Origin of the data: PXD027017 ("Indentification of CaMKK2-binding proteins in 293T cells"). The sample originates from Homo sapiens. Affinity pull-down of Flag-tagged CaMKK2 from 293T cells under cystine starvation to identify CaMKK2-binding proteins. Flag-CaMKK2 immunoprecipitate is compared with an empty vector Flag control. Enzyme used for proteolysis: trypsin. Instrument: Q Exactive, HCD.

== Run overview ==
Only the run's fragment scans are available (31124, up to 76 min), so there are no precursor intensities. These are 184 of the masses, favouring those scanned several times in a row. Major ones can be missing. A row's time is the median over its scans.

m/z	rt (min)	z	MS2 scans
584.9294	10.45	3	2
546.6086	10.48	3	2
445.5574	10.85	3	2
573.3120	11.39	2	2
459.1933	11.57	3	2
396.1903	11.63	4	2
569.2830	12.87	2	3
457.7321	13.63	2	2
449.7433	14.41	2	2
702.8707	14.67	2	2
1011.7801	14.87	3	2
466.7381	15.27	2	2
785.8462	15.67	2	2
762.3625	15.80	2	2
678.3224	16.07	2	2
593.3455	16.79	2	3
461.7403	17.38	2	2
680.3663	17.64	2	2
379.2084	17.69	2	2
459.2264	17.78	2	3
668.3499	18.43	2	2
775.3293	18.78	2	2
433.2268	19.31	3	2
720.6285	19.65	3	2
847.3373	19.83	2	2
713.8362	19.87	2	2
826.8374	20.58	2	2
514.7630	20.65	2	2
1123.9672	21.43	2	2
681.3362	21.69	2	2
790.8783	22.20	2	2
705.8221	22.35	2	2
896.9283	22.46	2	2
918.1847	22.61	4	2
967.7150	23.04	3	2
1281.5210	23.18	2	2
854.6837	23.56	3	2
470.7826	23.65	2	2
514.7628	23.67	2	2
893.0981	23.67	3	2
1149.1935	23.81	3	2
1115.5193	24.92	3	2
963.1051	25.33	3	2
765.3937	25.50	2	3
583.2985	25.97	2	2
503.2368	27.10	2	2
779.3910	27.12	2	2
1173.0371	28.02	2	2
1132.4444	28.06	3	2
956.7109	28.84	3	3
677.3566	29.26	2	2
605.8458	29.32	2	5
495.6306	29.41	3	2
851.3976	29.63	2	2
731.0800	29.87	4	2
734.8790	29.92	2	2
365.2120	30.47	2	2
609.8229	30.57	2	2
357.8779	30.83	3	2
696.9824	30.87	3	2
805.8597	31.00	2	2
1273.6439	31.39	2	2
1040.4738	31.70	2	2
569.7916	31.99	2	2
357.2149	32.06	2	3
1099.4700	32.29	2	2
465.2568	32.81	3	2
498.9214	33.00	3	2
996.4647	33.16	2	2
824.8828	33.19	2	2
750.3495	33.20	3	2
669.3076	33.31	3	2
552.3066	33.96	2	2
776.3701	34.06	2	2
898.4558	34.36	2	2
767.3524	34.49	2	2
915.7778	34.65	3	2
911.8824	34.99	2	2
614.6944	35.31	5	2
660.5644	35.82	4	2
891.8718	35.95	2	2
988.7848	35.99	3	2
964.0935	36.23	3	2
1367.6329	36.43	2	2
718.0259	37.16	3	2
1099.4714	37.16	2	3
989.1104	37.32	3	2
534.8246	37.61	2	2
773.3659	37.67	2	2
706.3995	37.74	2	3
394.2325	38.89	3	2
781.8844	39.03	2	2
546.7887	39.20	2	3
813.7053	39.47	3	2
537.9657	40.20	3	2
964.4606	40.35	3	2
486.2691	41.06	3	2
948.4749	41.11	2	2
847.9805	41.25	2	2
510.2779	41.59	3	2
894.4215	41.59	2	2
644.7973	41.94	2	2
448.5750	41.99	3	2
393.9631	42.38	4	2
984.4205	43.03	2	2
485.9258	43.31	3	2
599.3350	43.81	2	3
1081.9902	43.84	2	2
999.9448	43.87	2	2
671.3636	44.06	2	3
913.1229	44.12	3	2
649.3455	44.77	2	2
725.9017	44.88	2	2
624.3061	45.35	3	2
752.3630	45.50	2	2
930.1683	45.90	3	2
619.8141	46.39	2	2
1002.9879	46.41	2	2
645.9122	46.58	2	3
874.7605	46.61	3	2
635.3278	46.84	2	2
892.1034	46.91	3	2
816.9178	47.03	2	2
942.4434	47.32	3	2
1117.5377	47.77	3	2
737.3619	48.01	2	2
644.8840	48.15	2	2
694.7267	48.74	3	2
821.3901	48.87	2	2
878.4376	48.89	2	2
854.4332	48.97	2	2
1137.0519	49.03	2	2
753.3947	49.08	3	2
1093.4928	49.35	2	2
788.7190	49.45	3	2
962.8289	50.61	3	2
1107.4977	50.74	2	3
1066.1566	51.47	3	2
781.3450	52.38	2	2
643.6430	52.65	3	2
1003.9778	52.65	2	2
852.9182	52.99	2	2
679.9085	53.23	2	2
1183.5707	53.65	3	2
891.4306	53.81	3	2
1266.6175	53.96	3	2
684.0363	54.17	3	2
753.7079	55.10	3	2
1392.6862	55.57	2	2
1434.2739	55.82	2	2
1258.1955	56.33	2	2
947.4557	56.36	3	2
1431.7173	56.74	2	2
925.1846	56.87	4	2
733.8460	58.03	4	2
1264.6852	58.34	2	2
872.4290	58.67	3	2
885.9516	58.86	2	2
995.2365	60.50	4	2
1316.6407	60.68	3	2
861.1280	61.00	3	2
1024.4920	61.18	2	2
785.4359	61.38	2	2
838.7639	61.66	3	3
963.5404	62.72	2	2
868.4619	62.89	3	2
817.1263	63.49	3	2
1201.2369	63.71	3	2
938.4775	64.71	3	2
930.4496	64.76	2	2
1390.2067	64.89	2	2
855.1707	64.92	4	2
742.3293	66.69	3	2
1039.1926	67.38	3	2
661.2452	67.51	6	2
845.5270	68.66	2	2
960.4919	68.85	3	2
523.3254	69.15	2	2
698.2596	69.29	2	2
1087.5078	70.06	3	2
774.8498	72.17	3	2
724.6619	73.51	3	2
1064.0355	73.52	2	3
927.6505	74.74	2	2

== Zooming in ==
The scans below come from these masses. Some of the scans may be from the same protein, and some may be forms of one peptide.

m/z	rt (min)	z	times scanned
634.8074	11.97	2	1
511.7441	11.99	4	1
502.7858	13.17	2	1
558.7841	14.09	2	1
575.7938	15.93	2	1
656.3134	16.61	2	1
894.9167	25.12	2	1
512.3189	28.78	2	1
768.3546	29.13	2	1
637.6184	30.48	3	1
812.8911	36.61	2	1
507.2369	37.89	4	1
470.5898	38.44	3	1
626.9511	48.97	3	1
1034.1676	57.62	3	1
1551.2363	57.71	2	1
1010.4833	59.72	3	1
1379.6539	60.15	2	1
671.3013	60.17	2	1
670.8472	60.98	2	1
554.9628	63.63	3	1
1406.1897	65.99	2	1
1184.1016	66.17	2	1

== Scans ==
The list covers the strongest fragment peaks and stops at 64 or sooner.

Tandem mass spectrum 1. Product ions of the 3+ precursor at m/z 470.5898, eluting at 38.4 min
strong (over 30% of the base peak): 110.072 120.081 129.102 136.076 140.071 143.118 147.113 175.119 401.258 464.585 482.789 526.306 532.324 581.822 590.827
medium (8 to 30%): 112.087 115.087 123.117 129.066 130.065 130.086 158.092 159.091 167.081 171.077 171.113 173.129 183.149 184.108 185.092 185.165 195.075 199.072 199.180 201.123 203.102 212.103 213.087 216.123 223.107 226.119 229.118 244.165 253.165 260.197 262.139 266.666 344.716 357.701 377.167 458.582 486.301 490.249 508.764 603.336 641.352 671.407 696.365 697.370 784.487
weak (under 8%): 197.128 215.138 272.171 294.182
Peptide call: QTESYLRPLFR, 0.99
Assignments:
ion	m/z
y1	175.119
y4	532.324
y4++	266.666
y5++	344.716
y6++	401.258
y7++	482.789
y8++	526.306
y9++	590.827
y10++	641.352
y1-NH3	158.092
y6-NH3	784.487
y9-H2O++	581.822
b2-H2O	212.103
b2-NH3	213.087
p-H2O+++	464.585
R-NH3 immonium	112.087
F immonium	120.081
Y immonium	136.076

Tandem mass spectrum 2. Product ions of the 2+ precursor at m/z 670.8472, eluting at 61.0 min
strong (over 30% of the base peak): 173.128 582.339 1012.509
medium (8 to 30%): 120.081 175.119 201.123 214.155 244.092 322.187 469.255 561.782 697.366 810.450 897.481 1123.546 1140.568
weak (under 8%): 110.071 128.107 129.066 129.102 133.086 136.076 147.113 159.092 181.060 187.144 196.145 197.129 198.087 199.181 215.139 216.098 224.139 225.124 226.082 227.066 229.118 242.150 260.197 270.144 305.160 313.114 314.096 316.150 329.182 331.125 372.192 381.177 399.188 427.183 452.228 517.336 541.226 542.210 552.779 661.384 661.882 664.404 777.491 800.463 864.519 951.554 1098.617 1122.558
Peptide call: SIQDSLDLFFR, 0.99
Assignments:
ion	m/z
y1	175.119
y2	322.187
y3	469.255
y4	582.339
y5	697.366
y6	810.450
y7	897.481
y8	1012.509
y9	1140.568
b2	201.123
b3	329.182
y2-NH3	305.160
y3-NH3	452.228
y9-H2O	1122.558
y9-NH3	1123.546
y9-H2O++	561.782
b4-NH3	427.183
a2	173.128
internal QD-CO	216.098
internal LD	229.118
internal QD	244.092
internal QDS-H2O	313.114
internal DSL	316.150
internal QDS	331.125
F immonium	120.081
Further peaks fit a co-eluting peptide: QLFSSLFSGILK [z=2] - y1 147.113, b2 242.150, y2 260.197, y5 517.336, y6 664.404, y7 777.491, y8 864.519, y9 951.554, y10 1098.617

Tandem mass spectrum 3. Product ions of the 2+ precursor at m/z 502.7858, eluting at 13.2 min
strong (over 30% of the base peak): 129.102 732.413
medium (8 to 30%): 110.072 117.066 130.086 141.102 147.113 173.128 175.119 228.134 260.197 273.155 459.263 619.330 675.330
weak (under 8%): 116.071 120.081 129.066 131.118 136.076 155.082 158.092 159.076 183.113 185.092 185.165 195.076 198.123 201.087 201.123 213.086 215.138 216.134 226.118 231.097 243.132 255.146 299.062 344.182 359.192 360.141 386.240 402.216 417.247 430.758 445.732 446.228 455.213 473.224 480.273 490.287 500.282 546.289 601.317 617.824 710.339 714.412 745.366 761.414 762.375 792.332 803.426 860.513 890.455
Peptide call: ETLEKEKK, 0.65
Assignments:
ion	m/z
y1	147.113
b2	231.097
b3	344.182
b4	473.224
b5	601.317
y1-H2O	129.102
y1-NH3	130.086
y3-H2O	386.240
b2-H2O	213.086
b4-H2O	455.213

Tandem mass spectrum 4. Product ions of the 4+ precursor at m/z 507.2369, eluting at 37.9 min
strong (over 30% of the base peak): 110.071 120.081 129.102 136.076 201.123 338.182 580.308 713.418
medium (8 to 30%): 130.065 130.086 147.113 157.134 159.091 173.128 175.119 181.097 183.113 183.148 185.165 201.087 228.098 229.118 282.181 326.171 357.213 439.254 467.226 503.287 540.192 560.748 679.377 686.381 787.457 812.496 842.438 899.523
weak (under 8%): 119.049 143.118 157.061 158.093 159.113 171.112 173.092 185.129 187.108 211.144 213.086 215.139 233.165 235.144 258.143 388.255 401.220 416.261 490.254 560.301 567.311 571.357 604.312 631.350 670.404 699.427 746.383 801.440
Peptide call: M[+15.9949]PDEDSKIDHYVLEYR, 0.99
Assignments:
ion	m/z
y1	175.119
y2	338.182
y3	467.226
y4	580.308
y5	679.377
y6	842.438
y7++	490.254
y9++	604.312
y1-NH3	158.093
b2-CH4SO	181.097
b5-CH4SO	540.192
internal KID	357.213
H immonium	110.071
Y immonium	136.076

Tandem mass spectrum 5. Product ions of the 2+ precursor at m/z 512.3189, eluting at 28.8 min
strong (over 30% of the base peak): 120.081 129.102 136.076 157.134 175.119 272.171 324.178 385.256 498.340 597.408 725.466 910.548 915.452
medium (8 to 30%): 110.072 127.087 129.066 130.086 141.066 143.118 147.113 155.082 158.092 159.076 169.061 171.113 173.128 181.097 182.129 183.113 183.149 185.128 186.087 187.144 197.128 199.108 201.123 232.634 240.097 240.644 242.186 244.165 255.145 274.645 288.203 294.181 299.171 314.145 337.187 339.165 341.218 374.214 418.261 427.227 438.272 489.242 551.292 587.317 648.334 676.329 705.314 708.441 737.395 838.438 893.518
Peptide call: IGQQVIIPR, 0.99
Assignments:
ion	m/z
y1	175.119
y2	272.171
y3	385.256
y4	498.340
y5	597.408
y6	725.466
y8	910.548
b2	171.113
b3	299.171
b4	427.227
y1-NH3	158.092
y2-NH3	255.145
y6-NH3	708.441
y8-NH3	893.518
a2	143.118
internal GQQ	314.145
internal QVI	341.218

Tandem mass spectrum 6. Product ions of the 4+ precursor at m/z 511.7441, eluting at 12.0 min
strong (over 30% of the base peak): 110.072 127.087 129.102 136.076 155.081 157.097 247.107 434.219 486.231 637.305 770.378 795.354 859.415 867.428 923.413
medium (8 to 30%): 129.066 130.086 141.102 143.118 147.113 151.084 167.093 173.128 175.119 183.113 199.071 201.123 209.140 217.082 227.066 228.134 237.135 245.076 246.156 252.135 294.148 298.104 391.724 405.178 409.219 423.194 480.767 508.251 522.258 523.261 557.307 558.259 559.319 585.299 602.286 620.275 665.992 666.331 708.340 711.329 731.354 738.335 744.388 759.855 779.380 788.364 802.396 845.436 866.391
Peptide call: KADGPPGPH[+57.0215]DGGDRPSAEAR, 0.15; else KAD[+57.0215]GPPGPHDGGDRPSAEAR, 0.10; else KADGPPGPHD[+57.0215]GGDRPSAEAR, 0.05
Assignments for the leading candidate:
ion	m/z
y1	175.119
y2	246.156
y10++	508.251
y13++	711.329
y15++	788.364
y16+++	558.259
b2-NH3	183.113
H immonium	110.072

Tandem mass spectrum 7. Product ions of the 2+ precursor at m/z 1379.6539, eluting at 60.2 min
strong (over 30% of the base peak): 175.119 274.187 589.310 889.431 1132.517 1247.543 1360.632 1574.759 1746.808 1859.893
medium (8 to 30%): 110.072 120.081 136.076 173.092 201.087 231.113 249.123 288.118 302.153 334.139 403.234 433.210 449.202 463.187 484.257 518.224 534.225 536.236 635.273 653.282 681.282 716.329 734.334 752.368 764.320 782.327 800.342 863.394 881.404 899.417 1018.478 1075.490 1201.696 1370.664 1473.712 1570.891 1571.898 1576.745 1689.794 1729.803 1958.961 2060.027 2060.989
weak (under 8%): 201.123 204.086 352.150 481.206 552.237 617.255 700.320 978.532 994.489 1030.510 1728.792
Peptide call: FTAESYTVLGDTLIDGGEHYWEVR, 0.99
Assignments:
ion	m/z
y1	175.119
y2	274.187
y3	403.234
y4	589.310
y5	752.368
y6	889.431
y7	1018.478
y8	1075.490
y9	1132.517
y10	1247.543
y11	1360.632
y12	1473.712
y13	1574.759
y14	1689.794
y15	1746.808
y16	1859.893
y17	1958.961
y18++	1030.510
b2	249.123
b4	449.202
b5	536.236
b7	800.342
b8	899.417
y15-H2O	1728.792
b2-H2O	231.113
b3-H2O	302.153
b5-H2O	518.224
b6-H2O	681.282
b8-H2O	881.404
b9-H2O	994.489
internal TA	173.092
internal AE	201.087
internal TV	201.123
internal AES	288.118
internal SYT-H2O	334.139
internal SYT	352.150
H immonium	110.072
F immonium	120.081
Y immonium	136.076
y15-H2O isotope	1729.803

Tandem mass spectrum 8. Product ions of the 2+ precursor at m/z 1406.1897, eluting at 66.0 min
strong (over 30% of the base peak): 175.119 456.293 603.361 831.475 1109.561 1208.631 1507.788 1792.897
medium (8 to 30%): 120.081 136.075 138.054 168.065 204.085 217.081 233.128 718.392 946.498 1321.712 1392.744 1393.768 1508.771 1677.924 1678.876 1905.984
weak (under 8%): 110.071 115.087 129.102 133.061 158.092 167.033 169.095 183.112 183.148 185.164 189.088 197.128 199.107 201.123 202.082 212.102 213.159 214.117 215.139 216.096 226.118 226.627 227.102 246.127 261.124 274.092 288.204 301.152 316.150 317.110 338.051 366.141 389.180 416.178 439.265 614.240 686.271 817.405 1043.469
Peptide call: SEVNSDC[+57.0215]LLDGLDALVYDLDFPALR selected as M+1, 0.99
Assignments:
ion	m/z
y1	175.119
y2	288.204
y4	456.293
y5	603.361
y6	718.392
y7	831.475
y8	946.498
y9	1109.561
y10	1208.631
y11	1321.712
y12	1392.744
y13	1507.788
y16	1792.897
y17	1905.984
b2	217.081
b3	316.150
y1-NH3	158.092
y4-NH3	439.265
b6-H2O	614.240
a2	189.088
internal PA	169.095
internal LV-CO	185.164
internal NS	202.082
internal LV	213.159
internal VN	214.117
internal VNS	301.152
internal NSD	317.110
internal VNSD	416.178
F immonium	120.081
Y immonium	136.075

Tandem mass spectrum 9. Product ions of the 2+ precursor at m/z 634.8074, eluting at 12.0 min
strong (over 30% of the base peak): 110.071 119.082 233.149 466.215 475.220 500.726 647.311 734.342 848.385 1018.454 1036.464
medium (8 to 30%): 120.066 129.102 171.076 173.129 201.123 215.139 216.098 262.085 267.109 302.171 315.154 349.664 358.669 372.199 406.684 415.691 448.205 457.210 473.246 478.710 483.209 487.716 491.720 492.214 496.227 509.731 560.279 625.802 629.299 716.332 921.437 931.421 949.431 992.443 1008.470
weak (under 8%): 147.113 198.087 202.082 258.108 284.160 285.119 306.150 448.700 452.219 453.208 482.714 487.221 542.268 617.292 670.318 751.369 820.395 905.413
Peptide call: RGSATSSSNTSLT, 0.99
Assignments:
ion	m/z
y1	120.066
y2	233.149
b4	372.199
b5	473.246
b6	560.279
b7	647.311
b8	734.342
b9	848.385
b10	949.431
b10++	475.220
b11	1036.464
y2-H2O	215.139
y3-H2O	302.171
b6-H2O	542.268
b7-H2O	629.299
b7-H2O++	315.154
b8-H2O	716.332
b8-H2O++	358.669
b9-H2O++	415.691
b10-H2O	931.421
b10-H2O++	466.215
b11-H2O	1018.454
b11-H2O++	509.731
a9	820.395
a10	921.437
a11	1008.470
p-H2O++	625.802
internal SL-CO	173.129
internal NT-H2O	198.087
internal SL	201.123
internal SN	202.082
internal NT	216.098

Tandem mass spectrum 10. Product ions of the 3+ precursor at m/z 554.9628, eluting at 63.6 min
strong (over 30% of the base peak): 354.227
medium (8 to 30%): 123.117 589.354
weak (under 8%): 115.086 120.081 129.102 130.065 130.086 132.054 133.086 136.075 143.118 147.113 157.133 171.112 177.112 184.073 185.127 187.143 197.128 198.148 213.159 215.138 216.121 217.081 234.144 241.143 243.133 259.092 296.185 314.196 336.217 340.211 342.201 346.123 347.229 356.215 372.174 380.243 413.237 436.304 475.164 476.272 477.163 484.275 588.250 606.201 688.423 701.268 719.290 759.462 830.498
Peptide call: MSEEELLAAVLEISK selected as M+1, 0.99
Assignments:
ion	m/z
y1	147.113
y2	234.144
y3	347.229
y4	476.272
y5	589.354
y6	688.423
y7	759.462
y8	830.498
b4	477.163
b5	606.201
b6	719.290
y1-H2O	129.102
y1-NH3	130.086
internal VLE	342.201
internal SEE	346.123
internal ELL	356.215
internal EEL	372.174
internal AVLE	413.237
internal SEEE	475.164

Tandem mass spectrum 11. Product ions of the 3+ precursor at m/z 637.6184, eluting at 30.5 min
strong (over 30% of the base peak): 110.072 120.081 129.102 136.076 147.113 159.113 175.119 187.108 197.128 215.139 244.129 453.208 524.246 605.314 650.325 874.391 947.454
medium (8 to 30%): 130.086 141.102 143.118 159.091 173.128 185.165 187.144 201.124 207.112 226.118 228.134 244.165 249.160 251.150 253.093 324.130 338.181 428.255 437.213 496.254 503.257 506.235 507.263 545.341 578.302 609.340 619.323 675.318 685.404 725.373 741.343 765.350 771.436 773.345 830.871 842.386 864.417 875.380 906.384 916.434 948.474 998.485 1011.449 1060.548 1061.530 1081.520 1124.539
Peptide call: VSDNM[+15.9949]SHLM[+15.9949]VDFAQER, 0.99
Assignments:
ion	m/z
y1	175.119
y4	503.257
y5	650.325
y6	765.350
y7	864.417
y8	1011.449
y8++	506.235
y9	1124.539
y15++	906.384
b2	187.108
y8-CH4SO	947.454
y9-CH4SO	1060.548
y15-CH4SO++	874.391
a2	159.113
internal SHL	338.181
H immonium	110.072
F immonium	120.081

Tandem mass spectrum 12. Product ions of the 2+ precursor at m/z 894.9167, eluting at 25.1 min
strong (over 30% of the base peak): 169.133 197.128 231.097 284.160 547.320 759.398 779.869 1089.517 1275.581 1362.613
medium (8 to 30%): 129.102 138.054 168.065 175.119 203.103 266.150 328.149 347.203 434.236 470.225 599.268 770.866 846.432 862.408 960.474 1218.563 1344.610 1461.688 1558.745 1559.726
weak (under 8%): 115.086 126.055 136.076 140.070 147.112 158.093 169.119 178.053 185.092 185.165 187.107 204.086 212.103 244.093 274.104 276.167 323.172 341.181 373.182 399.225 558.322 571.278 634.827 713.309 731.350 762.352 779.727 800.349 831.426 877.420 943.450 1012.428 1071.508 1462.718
Peptide call: TEPVSGEENSPDISATR, 0.99
Assignments:
ion	m/z
y1	175.119
y2	276.167
y3	347.203
y4	434.236
y5	547.320
y7	759.398
y8	846.432
y9	960.474
y10	1089.517
y11	1218.563
y12	1275.581
y13	1362.613
y14	1461.688
y14++	731.350
y15	1558.745
y15++	779.869
b2	231.097
b3	328.149
b6	571.278
y1-NH3	158.093
y9-NH3	943.450
y10-H2O	1071.508
y13-H2O	1344.610
y15-H2O++	770.866
b10-H2O	1012.428
a2	203.103
internal PV-CO	169.133
internal SP	185.092
internal VS	187.107
internal PV	197.128
internal EN	244.093
internal PVS-H2O	266.150
internal SGE	274.104
internal PVS	284.160
internal PVSG	341.181
internal PVSGE	470.225
internal PVSGEE	599.268

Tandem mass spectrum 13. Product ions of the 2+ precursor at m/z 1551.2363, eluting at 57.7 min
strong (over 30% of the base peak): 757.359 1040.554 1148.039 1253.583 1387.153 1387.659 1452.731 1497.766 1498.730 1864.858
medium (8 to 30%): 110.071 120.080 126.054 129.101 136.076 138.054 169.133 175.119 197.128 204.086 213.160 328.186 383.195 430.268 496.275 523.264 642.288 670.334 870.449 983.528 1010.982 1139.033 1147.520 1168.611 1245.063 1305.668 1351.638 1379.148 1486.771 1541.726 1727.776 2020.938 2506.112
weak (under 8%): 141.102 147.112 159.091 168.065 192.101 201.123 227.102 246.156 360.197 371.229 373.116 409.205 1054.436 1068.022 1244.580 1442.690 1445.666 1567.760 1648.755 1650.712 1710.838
Peptide call: VLDAPVPDC[+57.0215]LGVHC[+57.0215]DFHQGLLSFYNAR selected as M+1, 0.99
Assignments:
ion	m/z
y1	175.119
y2	246.156
y3	360.197
y4	523.264
y5	670.334
y6	757.359
y7	870.449
y8	983.528
y9	1040.554
y10	1168.611
y11	1305.668
y12	1452.731
y13	1567.760
y14	1727.776
y15	1864.858
y17	2020.938
y17++	1010.982
y19++	1147.520
y21	2506.112
y21++	1253.583
y23++	1351.638
y24++	1387.153
b2	213.160
b3	328.186
b5	496.275
b15	1648.755
y19-NH3++	1139.033
y21-H2O++	1244.580
y21-NH3++	1245.063
p-H2O++	1541.726
internal PV-CO	169.133
internal PV	197.128
internal LS	201.123
internal GLLS	371.229
internal PDC[+57.0215]	373.116
internal DAPV	383.195
internal PVPD	409.205
internal PDC[+57.0215]LGV	642.288
H immonium	110.071
F immonium	120.080
Y immonium	136.076
y24++ isotope	1387.659

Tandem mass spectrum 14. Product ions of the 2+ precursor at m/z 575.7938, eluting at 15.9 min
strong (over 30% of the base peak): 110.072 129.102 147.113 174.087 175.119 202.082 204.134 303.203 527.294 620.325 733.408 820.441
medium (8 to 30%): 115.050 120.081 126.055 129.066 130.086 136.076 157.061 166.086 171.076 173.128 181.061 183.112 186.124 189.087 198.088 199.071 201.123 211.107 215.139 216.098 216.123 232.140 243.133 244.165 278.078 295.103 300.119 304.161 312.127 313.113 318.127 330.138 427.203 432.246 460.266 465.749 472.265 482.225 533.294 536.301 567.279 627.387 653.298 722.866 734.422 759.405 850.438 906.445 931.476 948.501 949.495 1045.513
Peptide call: NSQSLSTEVGK selected as M+1, 0.99
Assignments:
ion	m/z
y1	147.113
y2	204.134
y3	303.203
y4	432.246
y5	533.294
y6	620.325
y7	733.408
y8	820.441
y9	948.501
b2	202.082
b3	330.138
y1-H2O	129.102
y1-NH3	130.086
y2-H2O	186.124
y9-NH3	931.476
y9-H2O++	465.749
b3-H2O	312.127
b3-NH3	313.113
a2	174.087
internal ST-H2O	171.076
internal SL-CO	173.128
internal SL-H2O	183.112
internal ST	189.087
internal SQ-H2O	198.088
internal SL	201.123
internal SQ	216.098
internal STE-H2O	300.119
internal STE	318.127

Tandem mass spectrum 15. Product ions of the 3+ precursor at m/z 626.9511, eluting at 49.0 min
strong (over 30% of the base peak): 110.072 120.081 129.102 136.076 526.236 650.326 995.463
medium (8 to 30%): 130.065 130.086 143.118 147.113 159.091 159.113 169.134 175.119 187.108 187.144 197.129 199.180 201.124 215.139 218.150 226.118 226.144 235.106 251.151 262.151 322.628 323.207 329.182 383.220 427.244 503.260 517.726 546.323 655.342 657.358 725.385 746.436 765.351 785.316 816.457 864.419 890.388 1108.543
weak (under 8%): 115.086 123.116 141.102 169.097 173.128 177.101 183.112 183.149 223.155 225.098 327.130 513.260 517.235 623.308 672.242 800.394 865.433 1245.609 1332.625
Compared with scan 11, the neutral mass is about 32.00 Da lighter. Shared peaks include that scan's b2, y1, y4, y5, y6 and y7. Shifted by that mass, divided by the ion's charge: that scan's y15++ to 890.388.
Peptide call: VSDNMSHLMVDFAQER, 0.99
Assignments:
ion	m/z
y1	175.119
y4	503.260
y5	650.326
y6	765.351
y7	864.419
y8	995.463
y9	1108.543
y10	1245.609
y10++	623.308
y11	1332.625
y15++	890.388
b2	187.108
b2-H2O	169.097
a2	159.113
H immonium	110.072
F immonium	120.081

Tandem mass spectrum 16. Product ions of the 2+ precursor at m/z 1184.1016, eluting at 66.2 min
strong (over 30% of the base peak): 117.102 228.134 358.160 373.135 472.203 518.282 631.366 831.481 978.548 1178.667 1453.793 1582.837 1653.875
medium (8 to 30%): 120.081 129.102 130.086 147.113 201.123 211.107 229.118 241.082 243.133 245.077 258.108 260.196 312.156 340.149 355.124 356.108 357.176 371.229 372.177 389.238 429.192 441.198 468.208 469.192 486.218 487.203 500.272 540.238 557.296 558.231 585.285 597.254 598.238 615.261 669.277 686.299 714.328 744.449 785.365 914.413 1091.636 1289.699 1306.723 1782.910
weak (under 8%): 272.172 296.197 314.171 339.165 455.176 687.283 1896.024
Peptide call: VQEDLEAEFQSLFSLLEELK, 0.99
Assignments:
ion	m/z
y1	147.113
y2	260.196
y3	389.238
y4	518.282
y5	631.366
y6	744.449
y7	831.481
y8	978.548
y9	1091.636
y10	1178.667
y11	1306.723
y12	1453.793
y13	1582.837
y14	1653.875
y15	1782.910
b2	228.134
b3	357.176
b4	472.203
b5	585.285
b6	714.328
b7	785.365
b8	914.413
y1-H2O	129.102
y1-NH3	130.086
y3-H2O	371.229
y4-H2O	500.272
y11-NH3	1289.699
b2-NH3	211.107
b3-H2O	339.165
b3-NH3	340.149
b4-NH3	455.176
a5	557.296
internal SL	201.123
internal DL	229.118
internal LE	243.133
internal ED	245.077
internal QE	258.108
internal LEA	314.171
internal QED-H2O	355.124
internal EDL	358.160
internal LEE	372.177
internal QED	373.135
internal QEDL	486.218
internal EDLE	487.203
F immonium	120.081

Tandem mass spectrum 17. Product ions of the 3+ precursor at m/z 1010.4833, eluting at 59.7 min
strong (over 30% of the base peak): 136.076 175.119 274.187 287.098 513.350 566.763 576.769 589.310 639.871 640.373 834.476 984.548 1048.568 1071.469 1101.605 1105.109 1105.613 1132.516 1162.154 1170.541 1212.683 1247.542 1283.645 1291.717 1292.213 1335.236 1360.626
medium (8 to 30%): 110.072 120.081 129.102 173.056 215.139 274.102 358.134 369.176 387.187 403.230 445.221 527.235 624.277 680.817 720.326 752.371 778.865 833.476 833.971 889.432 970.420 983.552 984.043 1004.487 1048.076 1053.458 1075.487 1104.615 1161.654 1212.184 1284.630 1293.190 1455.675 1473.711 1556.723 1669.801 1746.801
Against scan 7, this peptide measures about 271.13 Da heavier. Shared peaks include that scan's y5, y6, y8, y9, y10, y11, y12 and y15. Moved by the same mass: scan 7's b4 to 720.326 (b6 here), b7 to 1071.469 (b9 here), b8 to 1170.541 (b10 here).
Peptide call: DRFTAESYTVLGDTLIDGGEHYWEVR, 0.99
Assignments:
ion	m/z
y1	175.119
y2	274.187
y3	403.230
y4	589.310
y5	752.371
y6	889.432
y6++	445.221
y8	1075.487
y9	1132.516
y9++	566.763
y10	1247.542
y10++	624.277
y11	1360.626
y11++	680.817
y12	1473.711
y15	1746.801
b6	720.326
b8	970.420
b9	1071.469
b10	1170.541
b13	1455.675
b14	1556.723
b14++	778.865
b15	1669.801
b9-H2O	1053.458
b9-H2O++	527.235
b10-H2O++	576.769
p-H2O+++	1004.487
internal GD	173.056
internal TL	215.139
internal GDT	274.102
internal LGDT	387.187
H immonium	110.072
F immonium	120.081
Y immonium	136.076

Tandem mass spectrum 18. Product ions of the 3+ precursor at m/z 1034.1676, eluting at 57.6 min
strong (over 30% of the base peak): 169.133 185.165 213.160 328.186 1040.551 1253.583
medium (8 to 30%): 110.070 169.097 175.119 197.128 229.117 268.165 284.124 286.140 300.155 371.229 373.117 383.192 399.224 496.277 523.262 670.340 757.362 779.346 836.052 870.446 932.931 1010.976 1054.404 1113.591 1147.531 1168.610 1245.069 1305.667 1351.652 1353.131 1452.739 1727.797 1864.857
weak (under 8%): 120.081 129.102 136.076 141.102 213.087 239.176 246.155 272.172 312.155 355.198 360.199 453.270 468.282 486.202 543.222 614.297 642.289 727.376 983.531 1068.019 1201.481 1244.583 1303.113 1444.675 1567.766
Peptide call: VLDAPVPDC[+57.0215]LGVHC[+57.0215]DFHQGLLSFYNAR, 0.99
Assignments:
ion	m/z
y1	175.119
y2	246.155
y3	360.199
y4	523.262
y6	757.362
y7	870.446
y8	983.531
y9	1040.551
y10	1168.610
y11	1305.667
y12	1452.739
y13	1567.766
y14	1727.797
y15	1864.857
y15++	932.931
y17++	1010.976
y19++	1147.531
y21++	1253.583
y22++	1303.113
y25++	1444.675
b2	213.160
b3	328.186
b4	399.224
b5	496.277
y21-NH3++	1245.069
a2	185.165
a4	371.229
a5	468.282
internal AP-CO	141.102
internal AP	169.097
internal PV-CO	169.133
internal PV	197.128
internal PD	213.087
internal LD	229.117
internal APV	268.165
internal DAP	284.124
internal LDA	300.155
internal VPD	312.155
internal PDC[+57.0215]	373.117
internal DAPV	383.192
internal PDC[+57.0215]L	486.202
internal PDC[+57.0215]LG	543.222
internal PDC[+57.0215]LGV	642.289
H immonium	110.070
F immonium	120.081
Y immonium	136.076

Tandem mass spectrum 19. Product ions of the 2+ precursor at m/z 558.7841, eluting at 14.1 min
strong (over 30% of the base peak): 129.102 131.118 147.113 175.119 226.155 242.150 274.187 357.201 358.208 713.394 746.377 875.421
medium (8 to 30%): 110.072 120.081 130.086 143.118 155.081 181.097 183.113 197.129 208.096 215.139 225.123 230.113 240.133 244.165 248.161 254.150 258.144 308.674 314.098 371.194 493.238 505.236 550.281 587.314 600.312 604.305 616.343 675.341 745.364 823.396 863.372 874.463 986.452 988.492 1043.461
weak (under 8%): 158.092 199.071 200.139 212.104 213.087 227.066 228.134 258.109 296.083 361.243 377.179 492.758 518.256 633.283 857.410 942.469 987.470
Peptide call: IQEAAVQSDR, 0.99
Assignments:
ion	m/z
y1	175.119
y3	377.179
y4	505.236
y5	604.305
y6	675.341
y7	746.377
y8	875.421
b2	242.150
b3	371.194
y1-NH3	158.092
y8-H2O	857.410
y9-NH3	986.452
y9-H2O++	493.238
b2-NH3	225.123

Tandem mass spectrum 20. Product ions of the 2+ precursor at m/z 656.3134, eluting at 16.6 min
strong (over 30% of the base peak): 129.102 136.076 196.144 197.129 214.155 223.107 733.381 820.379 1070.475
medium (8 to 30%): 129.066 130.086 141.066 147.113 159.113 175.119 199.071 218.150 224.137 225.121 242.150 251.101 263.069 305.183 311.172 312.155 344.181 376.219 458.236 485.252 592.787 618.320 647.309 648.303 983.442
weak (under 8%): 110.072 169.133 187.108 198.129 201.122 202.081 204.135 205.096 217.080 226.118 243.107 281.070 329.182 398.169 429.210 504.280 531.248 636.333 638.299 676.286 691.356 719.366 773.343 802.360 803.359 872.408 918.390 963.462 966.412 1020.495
Peptide call: QLSYSDNQASAK, 0.99
Assignments:
ion	m/z
y1	147.113
y2	218.150
y3	305.183
y4	376.219
y5	504.280
y6	618.320
y8	820.379
y9	983.442
y10	1070.475
b2	242.150
b3	329.182
y1-H2O	129.102
y1-NH3	130.086
y2-NH3	201.122
y8-NH3	803.359
y9-NH3	966.412
b2-H2O	224.137
b2-NH3	225.121
b3-H2O	311.172
b3-NH3	312.155
b8-H2O	918.390
a2	214.155
p-H2O++	647.309
internal SY-CO	223.107
internal NQ	243.107
internal SY	251.101
Y immonium	136.076

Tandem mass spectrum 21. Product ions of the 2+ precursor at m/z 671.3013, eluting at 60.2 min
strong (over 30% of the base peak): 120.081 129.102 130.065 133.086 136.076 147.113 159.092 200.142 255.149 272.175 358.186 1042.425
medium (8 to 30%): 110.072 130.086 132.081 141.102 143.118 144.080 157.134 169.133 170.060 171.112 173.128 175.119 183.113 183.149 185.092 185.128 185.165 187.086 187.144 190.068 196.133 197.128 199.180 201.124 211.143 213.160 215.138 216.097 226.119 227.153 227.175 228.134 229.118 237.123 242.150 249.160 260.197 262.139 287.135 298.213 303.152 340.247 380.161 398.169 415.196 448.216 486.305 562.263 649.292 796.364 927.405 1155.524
Peptide call: WLDMFSNWDK, 0.99
Assignments:
ion	m/z
y1	147.113
y2	262.139
y3	448.216
y4	562.263
y5	649.292
y6	796.364
y7	927.405
y8	1042.425
y9	1155.524
b3	415.196
y1-H2O	129.102
y1-NH3	130.086
a2	272.175
F immonium	120.081
W immonium	159.092

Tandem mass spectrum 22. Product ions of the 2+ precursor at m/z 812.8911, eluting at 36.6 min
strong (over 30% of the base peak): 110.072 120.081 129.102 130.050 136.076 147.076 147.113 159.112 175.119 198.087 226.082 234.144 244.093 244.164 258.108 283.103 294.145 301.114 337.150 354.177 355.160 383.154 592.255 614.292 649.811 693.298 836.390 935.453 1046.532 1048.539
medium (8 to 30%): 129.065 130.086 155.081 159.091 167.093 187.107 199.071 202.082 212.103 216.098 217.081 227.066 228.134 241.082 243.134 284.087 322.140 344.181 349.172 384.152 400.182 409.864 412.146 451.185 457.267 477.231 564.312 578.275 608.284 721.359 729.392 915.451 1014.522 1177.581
Peptide call: QSFTM[+15.9949]VADTPENLR, 0.35; else [+57.0215]-TYELQNQLAAC[+57.0215]TR, 0.25
Assignments for the leading candidate:
ion	m/z
y1	175.119
y6	729.392
y8	915.451
y9	1014.522
b2	216.098
b2-H2O	198.087
b2-NH3	199.071
F immonium	120.081

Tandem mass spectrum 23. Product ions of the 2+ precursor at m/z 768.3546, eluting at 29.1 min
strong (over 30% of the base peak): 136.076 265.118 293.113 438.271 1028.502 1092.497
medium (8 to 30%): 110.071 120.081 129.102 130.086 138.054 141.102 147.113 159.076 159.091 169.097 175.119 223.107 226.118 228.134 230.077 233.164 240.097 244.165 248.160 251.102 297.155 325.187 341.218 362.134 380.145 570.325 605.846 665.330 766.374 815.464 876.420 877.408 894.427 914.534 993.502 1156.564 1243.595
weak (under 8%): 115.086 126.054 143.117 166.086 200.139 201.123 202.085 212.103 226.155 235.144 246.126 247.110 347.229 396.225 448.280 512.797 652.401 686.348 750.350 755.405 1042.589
Peptide call: YESYVQTGC[+57.0215]TSLK, 0.99
Assignments:
ion	m/z
y1	147.113
y3	347.229
y4	448.280
y6	665.330
y7	766.374
y8	894.427
y9	993.502
y10	1156.564
y11	1243.595
b2	293.113
b3	380.145
y1-H2O	129.102
y1-NH3	130.086
y8-H2O	876.420
y8-NH3	877.408
b3-H2O	362.134
a2	265.118
Y immonium	136.076

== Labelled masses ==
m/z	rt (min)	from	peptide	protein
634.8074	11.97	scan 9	RGSATSSSNTSLT	FSD1
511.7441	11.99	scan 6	KADGPPGPH[+57.0215]DGGDRPSAEAR (only a guess)	TBC1D10B, if the peptide is right
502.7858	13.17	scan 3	ETLEKEKK (uncertain)	-
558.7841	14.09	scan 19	IQEAAVQSDR	USP37
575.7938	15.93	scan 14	NSQSLSTEVGK selected as M+1	USP37
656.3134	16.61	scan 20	QLSYSDNQASAK	USP37
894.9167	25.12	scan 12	TEPVSGEENSPDISATR	USP37
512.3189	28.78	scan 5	IGQQVIIPR	USP37
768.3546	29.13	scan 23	YESYVQTGC[+57.0215]TSLK	KATNB1
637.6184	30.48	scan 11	VSDNM[+15.9949]SHLM[+15.9949]VDFAQER	FSD1
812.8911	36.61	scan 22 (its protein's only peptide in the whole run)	QSFTM[+15.9949]VADTPENLR (only a guess)	LASP1, if the peptide is right (rests on one peptide)
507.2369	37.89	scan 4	M[+15.9949]PDEDSKIDHYVLEYR	FSD1
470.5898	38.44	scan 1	QTESYLRPLFR	PRPF18
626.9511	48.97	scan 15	VSDNMSHLMVDFAQER	FSD1
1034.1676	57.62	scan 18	VLDAPVPDC[+57.0215]LGVHC[+57.0215]DFHQGLLSFYNAR	FSD1
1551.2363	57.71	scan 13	VLDAPVPDC[+57.0215]LGVHC[+57.0215]DFHQGLLSFYNAR selected as M+1	FSD1
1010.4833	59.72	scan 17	DRFTAESYTVLGDTLIDGGEHYWEVR	FSD1
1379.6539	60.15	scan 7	FTAESYTVLGDTLIDGGEHYWEVR	FSD1
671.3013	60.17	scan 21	WLDMFSNWDK	TBC1D10B
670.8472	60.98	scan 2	SIQDSLDLFFR	USP37
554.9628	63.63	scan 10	MSEEELLAAVLEISK selected as M+1	USP37
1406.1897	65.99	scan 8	SEVNSDC[+57.0215]LLDGLDALVYDLDFPALR selected as M+1	ROCK1
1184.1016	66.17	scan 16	VQEDLEAEFQSLFSLLEELK	FSD1

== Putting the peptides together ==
- Scans 2, 5, 10, 12, 14, 19 and 20: 7 peptides of Ubiquitin carboxyl-terminal hydrolase 37 (USP37, Q86T82). These scans cover residues 136-147, 453-469, 520-530, 578-586, 703-717, 930-939 and 963-973 of its 979 residues.
- Scans 4, 7, 9, 11, 13, 15, 16, 17 and 18: 7 peptides of Fibronectin type III and SPRY domain-containing protein 1 (FSD1, Q9BTV5). These scans cover residues 43-62, 138-153, 188-203, 336-361, 413-439 and 484-496 of its 496 residues.